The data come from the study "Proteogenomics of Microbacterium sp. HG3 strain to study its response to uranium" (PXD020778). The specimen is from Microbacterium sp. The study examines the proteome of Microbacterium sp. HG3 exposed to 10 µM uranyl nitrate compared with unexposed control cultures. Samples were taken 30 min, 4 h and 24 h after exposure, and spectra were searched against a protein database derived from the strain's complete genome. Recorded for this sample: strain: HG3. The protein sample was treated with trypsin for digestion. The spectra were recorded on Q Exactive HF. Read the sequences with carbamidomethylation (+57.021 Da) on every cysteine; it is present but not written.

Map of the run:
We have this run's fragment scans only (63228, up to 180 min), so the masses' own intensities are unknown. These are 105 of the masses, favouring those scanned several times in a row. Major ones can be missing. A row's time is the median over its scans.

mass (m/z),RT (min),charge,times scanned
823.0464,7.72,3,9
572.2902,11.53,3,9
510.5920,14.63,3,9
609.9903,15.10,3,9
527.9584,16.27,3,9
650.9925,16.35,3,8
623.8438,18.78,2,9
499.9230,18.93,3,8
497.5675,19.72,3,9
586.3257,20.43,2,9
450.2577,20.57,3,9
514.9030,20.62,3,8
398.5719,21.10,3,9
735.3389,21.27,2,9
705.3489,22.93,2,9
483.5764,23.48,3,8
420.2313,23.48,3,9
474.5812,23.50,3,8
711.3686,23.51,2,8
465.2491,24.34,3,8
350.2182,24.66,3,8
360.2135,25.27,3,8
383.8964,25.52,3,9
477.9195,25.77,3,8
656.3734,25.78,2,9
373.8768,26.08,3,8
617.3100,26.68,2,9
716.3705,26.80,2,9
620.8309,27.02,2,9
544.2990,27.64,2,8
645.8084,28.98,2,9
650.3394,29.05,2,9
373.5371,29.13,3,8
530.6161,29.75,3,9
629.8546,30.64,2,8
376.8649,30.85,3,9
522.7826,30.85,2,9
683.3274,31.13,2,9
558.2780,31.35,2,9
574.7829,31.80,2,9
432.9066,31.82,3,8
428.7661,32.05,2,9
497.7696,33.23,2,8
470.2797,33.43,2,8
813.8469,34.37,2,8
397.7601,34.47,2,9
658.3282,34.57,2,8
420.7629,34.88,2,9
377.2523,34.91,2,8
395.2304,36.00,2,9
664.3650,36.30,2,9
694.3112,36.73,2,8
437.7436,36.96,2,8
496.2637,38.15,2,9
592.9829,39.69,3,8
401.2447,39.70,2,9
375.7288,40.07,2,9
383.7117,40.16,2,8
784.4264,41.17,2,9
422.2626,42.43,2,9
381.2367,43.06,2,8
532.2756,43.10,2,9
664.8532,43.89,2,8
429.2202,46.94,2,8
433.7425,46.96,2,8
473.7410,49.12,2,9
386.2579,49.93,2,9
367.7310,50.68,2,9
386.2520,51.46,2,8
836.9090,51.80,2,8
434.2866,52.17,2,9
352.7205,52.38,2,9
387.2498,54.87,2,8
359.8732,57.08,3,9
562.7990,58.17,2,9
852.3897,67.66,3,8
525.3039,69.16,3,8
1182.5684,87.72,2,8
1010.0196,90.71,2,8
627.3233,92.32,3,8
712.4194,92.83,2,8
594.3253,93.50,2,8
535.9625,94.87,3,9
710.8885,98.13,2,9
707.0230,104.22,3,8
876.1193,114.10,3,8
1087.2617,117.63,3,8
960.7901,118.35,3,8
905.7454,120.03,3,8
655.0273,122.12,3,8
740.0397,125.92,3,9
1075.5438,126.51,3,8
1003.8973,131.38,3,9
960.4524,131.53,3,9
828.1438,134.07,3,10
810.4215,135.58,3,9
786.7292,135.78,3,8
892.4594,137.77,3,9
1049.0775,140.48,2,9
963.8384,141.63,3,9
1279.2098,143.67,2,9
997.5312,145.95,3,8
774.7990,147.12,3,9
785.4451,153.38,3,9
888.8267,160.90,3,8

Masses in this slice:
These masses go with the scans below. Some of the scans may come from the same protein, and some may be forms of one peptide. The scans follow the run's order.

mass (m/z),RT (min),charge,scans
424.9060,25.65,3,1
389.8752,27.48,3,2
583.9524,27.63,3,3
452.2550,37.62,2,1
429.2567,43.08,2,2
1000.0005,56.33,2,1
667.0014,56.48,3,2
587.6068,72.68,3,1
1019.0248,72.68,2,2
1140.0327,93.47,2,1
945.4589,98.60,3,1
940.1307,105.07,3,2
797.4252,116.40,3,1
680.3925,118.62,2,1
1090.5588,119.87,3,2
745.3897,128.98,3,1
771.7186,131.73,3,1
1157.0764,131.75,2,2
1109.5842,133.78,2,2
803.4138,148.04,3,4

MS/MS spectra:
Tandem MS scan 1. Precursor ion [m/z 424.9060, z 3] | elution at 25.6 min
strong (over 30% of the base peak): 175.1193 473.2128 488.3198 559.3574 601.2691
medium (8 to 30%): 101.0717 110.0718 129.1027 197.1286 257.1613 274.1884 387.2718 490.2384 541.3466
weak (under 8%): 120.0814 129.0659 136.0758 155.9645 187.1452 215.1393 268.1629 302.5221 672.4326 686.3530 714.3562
Assigned peaks: imm Q (101.0717) | y1 (175.1193) | internal-TL-CO (187.1452) | internal-TL-H2O (197.1286) | internal-TL (215.1393) | y2-NH3 (257.1613) | y2 (274.1884) | y3 (387.2718) | b4 (473.2128) | y4 (488.3198) | y5-H2O (541.3466) | y5 (559.3574) | b5 (601.2691) | b6 (714.3562)
Top hit: SRNDQIATLVR
Match confidence: confident, 99%

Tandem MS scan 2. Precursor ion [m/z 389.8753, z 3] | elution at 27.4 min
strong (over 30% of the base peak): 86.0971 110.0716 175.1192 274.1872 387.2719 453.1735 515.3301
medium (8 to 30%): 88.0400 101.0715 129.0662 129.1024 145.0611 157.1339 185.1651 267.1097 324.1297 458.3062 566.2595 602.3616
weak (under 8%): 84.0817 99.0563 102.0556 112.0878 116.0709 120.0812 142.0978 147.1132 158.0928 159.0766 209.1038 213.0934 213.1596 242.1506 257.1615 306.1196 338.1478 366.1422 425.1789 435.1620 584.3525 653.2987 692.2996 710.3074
Assigned peaks: imm L/I (86.0971) | a1 (88.0400) | internal-GA-CO (101.0715) | imm E (102.0556) | imm H (110.0716) | imm R-NH3 (112.0878) | internal-GA (129.0662) | internal-SG (145.0611) | y1-NH3 (158.0928) | a2 (159.0766) | y1 (175.1192) | internal-LV-CO (185.1651) | internal-AH (209.1038) | internal-LV (213.1596) | internal-GAL (242.1506) | y2-NH3 (257.1615) | internal-HE (267.1097) | y2 (274.1872) | b3-H2O (306.1196) | b3 (324.1297) | internal-AHE (338.1478) | y3 (387.2719) | a4 (425.1789) | b4-H2O (435.1620) | b4 (453.1735) | y4 (458.3062) | y5 (515.3301) | b5 (566.2595) | y6-H2O (584.3525) | y6 (602.3616) | b7-H2O (692.2996) | b7 (710.3074)
Top hit: DAHEISGALVR
Match confidence: confident, 99%

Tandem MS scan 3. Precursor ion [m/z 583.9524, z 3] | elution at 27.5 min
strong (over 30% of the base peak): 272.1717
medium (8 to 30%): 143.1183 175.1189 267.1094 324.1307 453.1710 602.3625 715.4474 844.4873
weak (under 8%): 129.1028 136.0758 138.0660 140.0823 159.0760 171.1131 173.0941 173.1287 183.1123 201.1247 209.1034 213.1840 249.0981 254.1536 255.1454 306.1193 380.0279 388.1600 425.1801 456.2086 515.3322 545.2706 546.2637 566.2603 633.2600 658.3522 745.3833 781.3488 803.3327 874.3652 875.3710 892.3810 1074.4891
Assigned peaks: imm Y (136.0758) | internal-TG (159.0760) | internal-IS-CO (173.1287) | y1 (175.1189) | internal-IS-H2O (183.1123) | internal-IS (201.1247) | y2-NH3 (255.1454) | y2 (272.1717) | b3 (388.1600) | y5 (545.2706) | b6 (633.2600) | y6 (658.3522) | y7 (745.3833) | b8-H2O (803.3327) | b9-H2O (874.3652) | b9 (892.3810) | b11-H2O (1074.4891)
Top hit: SYHGSTSTAISLTGDPR
Match confidence: confident, 99%

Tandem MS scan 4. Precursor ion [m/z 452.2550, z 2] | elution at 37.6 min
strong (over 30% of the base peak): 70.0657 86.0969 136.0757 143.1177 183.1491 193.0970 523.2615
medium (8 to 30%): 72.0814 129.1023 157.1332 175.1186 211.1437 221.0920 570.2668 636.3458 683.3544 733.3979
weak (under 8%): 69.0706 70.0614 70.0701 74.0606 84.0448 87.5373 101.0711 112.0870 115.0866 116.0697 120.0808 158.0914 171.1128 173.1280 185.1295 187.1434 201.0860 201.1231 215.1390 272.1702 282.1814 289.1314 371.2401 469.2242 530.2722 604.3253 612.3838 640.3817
Assigned peaks: imm P (70.0657) | imm L/I (86.0969) | imm R-NH3 (112.0870) | imm Y (136.0757) | a2 (143.1177) | internal-LA-CO (157.1332) | y1-NH3 (158.0914) | b2 (171.1128) | y1 (175.1186) | internal-LP-CO (183.1491) | internal-LA (185.1295) | internal-LP (211.1437) | internal-PLA (282.1814) | y4 (523.2615) | y5 (636.3458) | y6 (733.3979)
Top hit: GLPLAYNR
Match confidence: fairly confident, 95%

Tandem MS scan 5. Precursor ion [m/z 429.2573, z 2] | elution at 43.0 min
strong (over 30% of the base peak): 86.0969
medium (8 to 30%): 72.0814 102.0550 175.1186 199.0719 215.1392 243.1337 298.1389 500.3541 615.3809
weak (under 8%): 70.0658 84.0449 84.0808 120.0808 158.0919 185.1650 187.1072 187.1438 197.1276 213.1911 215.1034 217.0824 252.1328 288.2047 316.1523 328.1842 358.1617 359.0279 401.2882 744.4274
Assigned peaks: imm V (72.0814) | imm E-H2O (84.0449) | imm L/I (86.0969) | imm E (102.0550) | y1-NH3 (158.0919) | y1 (175.1186) | internal-DV-CO (187.1072) | internal-DV (215.1034) | a2 (215.1392) | b2 (243.1337) | y2 (288.2047) | internal-DVI (328.1842) | b3 (358.1617) | y3 (401.2882) | y4 (500.3541) | y5 (615.3809) | y6 (744.4274)
Top hit: LEDVILR
Match confidence: confident, 99%

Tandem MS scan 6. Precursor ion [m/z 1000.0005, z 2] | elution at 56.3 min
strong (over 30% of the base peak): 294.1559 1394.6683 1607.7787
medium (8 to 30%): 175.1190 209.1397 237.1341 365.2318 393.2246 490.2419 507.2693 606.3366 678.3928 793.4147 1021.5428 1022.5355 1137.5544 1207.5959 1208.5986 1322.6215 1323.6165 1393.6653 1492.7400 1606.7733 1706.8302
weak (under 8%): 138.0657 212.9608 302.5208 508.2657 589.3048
Assigned peaks: y1 (175.1190) | internal-HV-CO (209.1397) | internal-HV (237.1341) | b3 (294.1559) | a4 (365.2318) | b4 (393.2246) | b5-NH3 (490.2419) | b5 (507.2693) | b6-NH3 (589.3048) | b6 (606.3366) | y6 (678.3928) | y7 (793.4147) | y11 (1207.5959) | y11 isotope (1208.5986) | y12 (1322.6215) | y13 (1393.6653) | y14 (1492.7400) | y15 (1606.7733)
Top hit: VGHVNVADADLDDAVYVAR
Match confidence: confident, 99%

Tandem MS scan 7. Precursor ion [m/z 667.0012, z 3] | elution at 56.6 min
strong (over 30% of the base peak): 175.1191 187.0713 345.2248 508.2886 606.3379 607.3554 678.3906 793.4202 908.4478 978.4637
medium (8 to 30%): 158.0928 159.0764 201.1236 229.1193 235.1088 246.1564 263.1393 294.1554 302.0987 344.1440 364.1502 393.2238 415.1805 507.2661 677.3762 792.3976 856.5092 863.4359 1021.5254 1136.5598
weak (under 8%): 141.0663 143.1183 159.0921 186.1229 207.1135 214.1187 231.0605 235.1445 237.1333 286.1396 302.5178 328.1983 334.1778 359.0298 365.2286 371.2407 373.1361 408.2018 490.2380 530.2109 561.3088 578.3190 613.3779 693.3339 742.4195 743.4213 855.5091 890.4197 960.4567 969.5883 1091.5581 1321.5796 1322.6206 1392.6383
The same neutral mass as scan 6, at another charge and at about the same time. Recurring here: scan 6's b3, b4, b5, b6, y1, y6, y7 and y12.
Assigned peaks: y1-NH3 (158.0928) | internal-AD-CO (159.0764) | y1 (175.1191) | internal-VN-CO (186.1229) | internal-AD (187.0713) | internal-DL-CO (201.1236) | internal-VN (214.1187) | internal-DL (229.1193) | internal-DD (231.0605) | internal-VY-CO (235.1445) | internal-HV (237.1333) | y2 (246.1564) | internal-VY (263.1393) | internal-VAD (286.1396) | b3 (294.1554) | internal-DAD (302.0987) | y3-NH3 (328.1983) | internal-AVY (334.1778) | internal-DLD (344.1440) | y3 (345.2248) | a4 (365.2286) | internal-ADAD (373.1361) | b4 (393.2238) | internal-GHVN (408.2018) | internal-DADL (415.1805) | b5-NH3 (490.2380) | b5 (507.2661) | y4 (508.2886) | b6 (606.3379) | y5 (607.3554) | b7 (677.3762) | y6 (678.3906) | b8 (792.3976) | y7 (793.4202) | b9 (863.4359) | y8 (908.4478) | b10-H2O (960.4567) | b10 (978.4637) | y9 (1021.5254) | b11 (1091.5581) | y10 (1136.5598) | y12 (1322.6206) | b14 (1392.6383)
Top hit: VGHVNVADADLDDAVYVAR
Match confidence: confident, 99%

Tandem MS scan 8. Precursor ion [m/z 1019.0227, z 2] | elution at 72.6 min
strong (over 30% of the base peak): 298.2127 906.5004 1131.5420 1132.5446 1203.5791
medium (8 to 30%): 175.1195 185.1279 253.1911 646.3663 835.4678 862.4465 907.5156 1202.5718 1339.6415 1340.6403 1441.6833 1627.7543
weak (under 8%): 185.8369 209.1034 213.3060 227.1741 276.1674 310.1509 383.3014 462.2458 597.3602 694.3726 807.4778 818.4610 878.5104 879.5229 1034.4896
Assigned peaks: y1 (175.1195) | b2 (185.1279) | internal-HA (209.1034) | internal-LL (227.1741) | y2 (276.1674) | b3 (298.2127) | internal-THA (310.1509) | y3 (462.2458) | b6 (597.3602) | y5 (646.3663) | a8 (807.4778) | b8 (835.4678) | y7 (862.4465) | a9 (878.5104) | b9 (906.5004) | y9 (1034.4896) | y10 (1131.5420) | y10 isotope (1132.5446) | y11 (1202.5718) | y11 isotope (1203.5791) | y12 (1339.6415)
Top hit: LALLGETHAPGDTDLAWTR
Match confidence: confident, 99%

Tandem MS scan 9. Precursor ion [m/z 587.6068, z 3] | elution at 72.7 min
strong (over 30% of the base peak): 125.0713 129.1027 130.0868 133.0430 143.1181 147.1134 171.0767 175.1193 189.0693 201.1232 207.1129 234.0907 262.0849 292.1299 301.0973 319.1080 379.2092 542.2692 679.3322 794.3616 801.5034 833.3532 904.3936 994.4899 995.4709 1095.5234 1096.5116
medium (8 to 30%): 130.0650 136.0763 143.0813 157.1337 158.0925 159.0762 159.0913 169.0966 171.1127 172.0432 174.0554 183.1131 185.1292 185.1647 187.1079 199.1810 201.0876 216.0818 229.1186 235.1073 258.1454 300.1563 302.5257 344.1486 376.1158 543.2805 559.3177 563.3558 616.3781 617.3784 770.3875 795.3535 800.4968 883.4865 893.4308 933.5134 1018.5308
Assigned peaks: a1 (133.0430) | imm Y (136.0763) | y1-NH3 (158.0925) | y1 (175.1193) | a2 (234.0907) | internal-GLS (258.1454) | b2 (262.0849) | b3-H2O (301.0973) | b3 (319.1080) | y3 (379.2092) | y4 (542.2692) | y5 (679.3322) | y6 (794.3616) | y7 (893.4308) | y9 (1095.5234)
Top hit: CTGLSFTTVDHYFGR
Match confidence: confident, 99%

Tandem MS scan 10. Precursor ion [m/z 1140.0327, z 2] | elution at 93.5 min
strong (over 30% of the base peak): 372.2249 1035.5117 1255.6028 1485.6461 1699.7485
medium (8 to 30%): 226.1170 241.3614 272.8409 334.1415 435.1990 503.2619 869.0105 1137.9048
Assigned peaks: internal-PQ (226.1170) | b3 (334.1415) | y3 (372.2249) | y4 (503.2619) | y10 (1035.5117) | y12 (1255.6028) | y14 (1485.6461)
Top hit: EFGFVTLDDGYSTGSSIMPQK
Match confidence: fairly confident, 90%

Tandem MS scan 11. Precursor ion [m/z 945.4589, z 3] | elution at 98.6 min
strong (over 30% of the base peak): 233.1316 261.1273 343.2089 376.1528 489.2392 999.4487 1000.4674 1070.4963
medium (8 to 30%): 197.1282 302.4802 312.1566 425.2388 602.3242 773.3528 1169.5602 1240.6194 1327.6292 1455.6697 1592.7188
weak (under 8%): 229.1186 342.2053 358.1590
Assigned peaks: b2-CH4SO (197.1282) | internal-LD (229.1186) | a2 (233.1316) | b2 (261.1273) | b3-CH4SO (312.1566) | internal-LDL (342.2053) | y3 (343.2089) | internal-IDE (358.1590) | b3 (376.1528) | b4-CH4SO (425.2388) | b4 (489.2392) | b5 (602.3242) | y6 (773.3528) | y8 (999.4487) | y9 (1070.4963) | y10 (1169.5602) | y11 (1240.6194) | y12 (1327.6292) | y14 (1455.6697) | y15 (1592.7188)
Top hit: M[Oxidation]LDLIDELSPVHGASAVAPEWEDPAR
Match confidence: confident, 99%

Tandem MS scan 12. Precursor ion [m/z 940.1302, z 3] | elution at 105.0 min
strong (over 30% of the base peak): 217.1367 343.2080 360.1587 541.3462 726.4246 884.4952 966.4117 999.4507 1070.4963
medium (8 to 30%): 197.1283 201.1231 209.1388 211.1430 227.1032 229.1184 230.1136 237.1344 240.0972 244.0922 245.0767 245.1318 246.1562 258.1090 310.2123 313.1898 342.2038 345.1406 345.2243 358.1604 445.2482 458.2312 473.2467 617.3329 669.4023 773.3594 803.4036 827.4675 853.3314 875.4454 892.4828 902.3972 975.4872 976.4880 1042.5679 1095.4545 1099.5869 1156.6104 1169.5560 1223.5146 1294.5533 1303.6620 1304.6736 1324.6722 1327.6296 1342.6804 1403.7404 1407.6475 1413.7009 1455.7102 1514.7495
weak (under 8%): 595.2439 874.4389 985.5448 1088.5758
Against scan 11, this peptide measures about 15.99 Da lighter. The peaks in common include that scan's y3, y6, y8, y9, y10 and y12. Moved by the same mass: scan 11's b3 to 360.1587, b4 to 473.2467.
Assigned peaks: a2 (217.1367) | internal-ASA (230.1136) | b2 (245.1318) | y2 (246.1562) | internal-LDL (342.2038) | y3 (343.2080) | internal-IDE (358.1604) | b3 (360.1587) | a4 (445.2482) | y4 (458.2312) | b4 (473.2467) | y6 (773.3594) | y7 (902.3972) | y8 (999.4507) | y9 (1070.4963) | y10 (1169.5560) | y12 (1327.6296)
Top hit: MLDLIDELSPVHGASAVAPEWEDPAR
Match confidence: confident, 99%
Likely interfering peptide: HVVDDKVVPIVGGVVGSALTAWDVANAK, charge 3, m/z 939.52; its peaks: b2 (237.1344) | y7 (803.4036) | y8 (874.4389) | b8 (892.4828) | y9 (975.4872) | y10 (1088.5758) | y13 (1303.6620)

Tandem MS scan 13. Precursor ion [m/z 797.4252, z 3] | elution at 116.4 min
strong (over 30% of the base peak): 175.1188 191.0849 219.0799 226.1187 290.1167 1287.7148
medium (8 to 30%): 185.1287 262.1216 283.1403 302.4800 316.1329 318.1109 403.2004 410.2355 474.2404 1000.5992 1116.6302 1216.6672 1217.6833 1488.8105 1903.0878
Assigned peaks: y1 (175.1188) | internal-AL (185.1287) | a2 (191.0849) | b2 (219.0799) | b3-CH4SO (226.1187) | a3 (262.1216) | internal-PQG (283.1403) | b3 (290.1167) | b4 (403.2004) | b5 (474.2404) | y8 (1000.5992) | y10 (1216.6672) | y11 (1287.7148)
Top hit: M[Oxidation]AALAPQGFSLATDVAEWLVKR
Match confidence: fairly confident, 90%

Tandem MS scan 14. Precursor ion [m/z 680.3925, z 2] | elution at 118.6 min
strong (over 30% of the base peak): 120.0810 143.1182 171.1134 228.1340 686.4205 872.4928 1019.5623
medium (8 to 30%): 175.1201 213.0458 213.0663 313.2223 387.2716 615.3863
Assigned peaks: imm F (120.0810) | a2 (143.1182) | b2 (171.1134) | y1 (175.1201) | b3 (228.1340) | y3 (387.2716) | y5 (615.3863) | y6 (686.4205) | y7 (872.4928) | y8 (1019.5623)
Top hit: GLGLFWAVELVR
Match confidence: confident, 99%

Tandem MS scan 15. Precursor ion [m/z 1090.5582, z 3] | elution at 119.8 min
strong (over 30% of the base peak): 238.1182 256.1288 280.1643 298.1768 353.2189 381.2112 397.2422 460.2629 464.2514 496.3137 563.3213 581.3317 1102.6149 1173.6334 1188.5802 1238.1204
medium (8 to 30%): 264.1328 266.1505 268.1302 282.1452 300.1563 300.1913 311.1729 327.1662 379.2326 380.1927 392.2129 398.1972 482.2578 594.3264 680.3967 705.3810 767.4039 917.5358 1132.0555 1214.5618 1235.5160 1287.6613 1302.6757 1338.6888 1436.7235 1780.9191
Assigned peaks: -
Top hit: no peptide assigned

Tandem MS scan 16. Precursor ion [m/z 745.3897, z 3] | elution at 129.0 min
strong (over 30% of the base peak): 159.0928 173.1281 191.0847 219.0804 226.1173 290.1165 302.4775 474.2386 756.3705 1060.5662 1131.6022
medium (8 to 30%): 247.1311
Compared with scan 13, the neutral mass is about 156.11 Da lighter. The peaks in common include that scan's b2, b3 and b5. Moved by the same mass: scan 13's y10 to 1060.5662 (y9 here), y11 to 1131.6022 (y10 here).
Assigned peaks: imm W (159.0928) | a2 (191.0847) | b2 (219.0804) | b3-CH4SO (226.1173) | b3 (290.1165) | b5 (474.2386) | b8 (756.3705) | y9 (1060.5662) | y10 (1131.6022)
Top hit: M[Oxidation]AALAPQGFSLATDVAEWLVK
Match confidence: fairly confident, 90%

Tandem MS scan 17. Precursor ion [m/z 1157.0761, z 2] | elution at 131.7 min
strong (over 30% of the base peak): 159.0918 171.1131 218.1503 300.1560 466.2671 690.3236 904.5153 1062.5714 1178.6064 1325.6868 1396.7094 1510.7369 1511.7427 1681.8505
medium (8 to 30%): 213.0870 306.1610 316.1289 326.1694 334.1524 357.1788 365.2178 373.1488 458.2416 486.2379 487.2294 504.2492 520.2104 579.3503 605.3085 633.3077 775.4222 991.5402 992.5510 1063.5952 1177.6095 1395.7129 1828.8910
Assigned peaks: imm W (159.0918) | b2 (171.1131) | internal-PD (213.0870) | y2 (218.1503) | b3 (300.1560) | internal-WF-CO (306.1610) | internal-EW (316.1289) | internal-PDL (326.1694) | internal-WF (334.1524) | internal-GIDA (357.1788) | y3 (365.2178) | internal-GEW (373.1488) | a4 (458.2416) | y4 (466.2671) | b4 (486.2379) | y5 (579.3503) | a5 (605.3085) | b5 (633.3077) | b6 (690.3236) | y8 (904.5153) | y9 (991.5402) | y9 isotope (992.5510) | y10 (1062.5714) | y11 (1177.6095) | y13 (1395.7129) | y14 (1510.7369)
Top hit: LGEWFGIDAFDASPDLITFAK
Match confidence: confident, 99%

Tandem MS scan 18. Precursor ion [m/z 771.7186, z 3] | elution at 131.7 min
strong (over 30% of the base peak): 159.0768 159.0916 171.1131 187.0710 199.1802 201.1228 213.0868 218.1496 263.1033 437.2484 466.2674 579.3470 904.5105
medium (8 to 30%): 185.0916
Same neutral mass as scan 17, in a different charge state and at about the same time. The peaks in common include that scan's b2, y2, y4, y5 and y8.
Assigned peaks: internal-AS (159.0768) | imm W (159.0916) | b2 (171.1131) | internal-SP (185.0916) | internal-GE (187.0710) | y2-NH3 (201.1228) | internal-PD (213.0868) | y2 (218.1496) | internal-FD (263.1033) | y4 (466.2674) | y5 (579.3470) | y8 (904.5105)
Top hit: LGEWFGIDAFDASPDLITFAK
Match confidence: fairly confident, 90%

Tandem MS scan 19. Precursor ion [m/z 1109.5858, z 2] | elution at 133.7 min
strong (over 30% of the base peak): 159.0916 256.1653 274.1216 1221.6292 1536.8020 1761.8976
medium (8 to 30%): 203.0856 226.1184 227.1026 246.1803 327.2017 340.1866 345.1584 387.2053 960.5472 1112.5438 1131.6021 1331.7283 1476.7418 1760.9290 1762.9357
Against scan 16, the neutral mass is about 15.99 Da lighter. The peaks in common include scan 16's y10. Moved by the same mass: scan 16's b2 to 203.0856, b3 to 274.1216.
Assigned peaks: imm W (159.0916) | b2 (203.0856) | internal-PQ (226.1184) | y2 (246.1803) | internal-AAL (256.1653) | b3 (274.1216) | internal-AALA (327.2017) | b4 (387.2053) | y10 (1131.6021) | y12 (1331.7283) | y16 (1760.9290)
Top hit: MAALAPQGFSLATDVAEWLVK
Match confidence: fairly confident, 90%

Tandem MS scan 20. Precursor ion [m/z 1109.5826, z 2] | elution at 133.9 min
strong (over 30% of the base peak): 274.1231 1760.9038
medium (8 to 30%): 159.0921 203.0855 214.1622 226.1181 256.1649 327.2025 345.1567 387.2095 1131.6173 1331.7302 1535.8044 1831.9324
The same precursor as scan 19 and at about the same time. Shared peaks include scan 19's b2, b3, b4, y10, y12 and y16.
Assigned peaks: imm W (159.0921) | b2 (203.0855) | internal-PQ (226.1181) | internal-AAL (256.1649) | b3 (274.1231) | internal-AALA (327.2025) | b4 (387.2095) | y10 (1131.6173) | y12 (1331.7302) | y14 (1535.8044) | y16 (1760.9038) | y17 (1831.9324)
Top hit: MAALAPQGFSLATDVAEWLVK
Match confidence: fairly confident, 90%

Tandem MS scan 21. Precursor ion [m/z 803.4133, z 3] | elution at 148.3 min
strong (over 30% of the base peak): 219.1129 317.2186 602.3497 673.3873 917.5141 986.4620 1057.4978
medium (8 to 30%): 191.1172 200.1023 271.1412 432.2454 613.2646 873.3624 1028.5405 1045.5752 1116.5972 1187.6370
Assigned peaks: -
Top hit: none found

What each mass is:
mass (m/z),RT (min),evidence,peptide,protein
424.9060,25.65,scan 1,SRNDQIATLVR,argH
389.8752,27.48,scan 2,DAHEISGALVR,argH
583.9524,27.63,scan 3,SYHGSTSTAISLTGDPR,Aspartate aminotransferase family protein (A0ACD4B3J6)
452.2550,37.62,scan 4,GLPLAYNR,argH
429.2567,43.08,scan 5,LEDVILR,-
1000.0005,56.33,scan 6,VGHVNVADADLDDAVYVAR,-
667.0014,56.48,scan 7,VGHVNVADADLDDAVYVAR,-
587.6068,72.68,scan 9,CTGLSFTTVDHYFGR,-
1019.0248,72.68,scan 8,LALLGETHAPGDTDLAWTR,-
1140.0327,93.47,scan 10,EFGFVTLDDGYSTGSSIMPQK,argH
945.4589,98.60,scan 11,M[Oxidation]LDLIDELSPVHGASAVAPEWEDPAR,-
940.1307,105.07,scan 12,MLDLIDELSPVHGASAVAPEWEDPAR,-
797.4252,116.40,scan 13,M[Oxidation]AALAPQGFSLATDVAEWLVKR,argH
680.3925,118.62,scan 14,GLGLFWAVELVR,Aspartate aminotransferase family protein (A0ACD4B3J6)
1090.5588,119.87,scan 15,unknown,-
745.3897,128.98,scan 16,M[Oxidation]AALAPQGFSLATDVAEWLVK,argH
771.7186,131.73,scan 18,LGEWFGIDAFDASPDLITFAK,Aspartate aminotransferase family protein (A0ACD4B3J6)
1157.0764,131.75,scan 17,LGEWFGIDAFDASPDLITFAK,Aspartate aminotransferase family protein (A0ACD4B3J6)
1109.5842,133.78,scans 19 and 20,MAALAPQGFSLATDVAEWLVK,argH
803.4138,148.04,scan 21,unknown,-

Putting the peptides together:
- Scans 1, 2, 4, 10, 13, 16, 19 and 20: 6 peptides of Argininosuccinate lyase (argH, A0AAD3X464, Microbacterium maritypicum). These scans cover residues 119-129, 274-294, 323-330, 367-388 and 394-404 of its 476 residues.
- Scans 3, 14, 17 and 18: 3 peptides of Aspartate aminotransferase family protein (NMQ05_13280, A0ACD4B3J6, Microbacterium maritypicum). These scans cover residues 154-170, 270-290 and 376-387 of its 462 residues.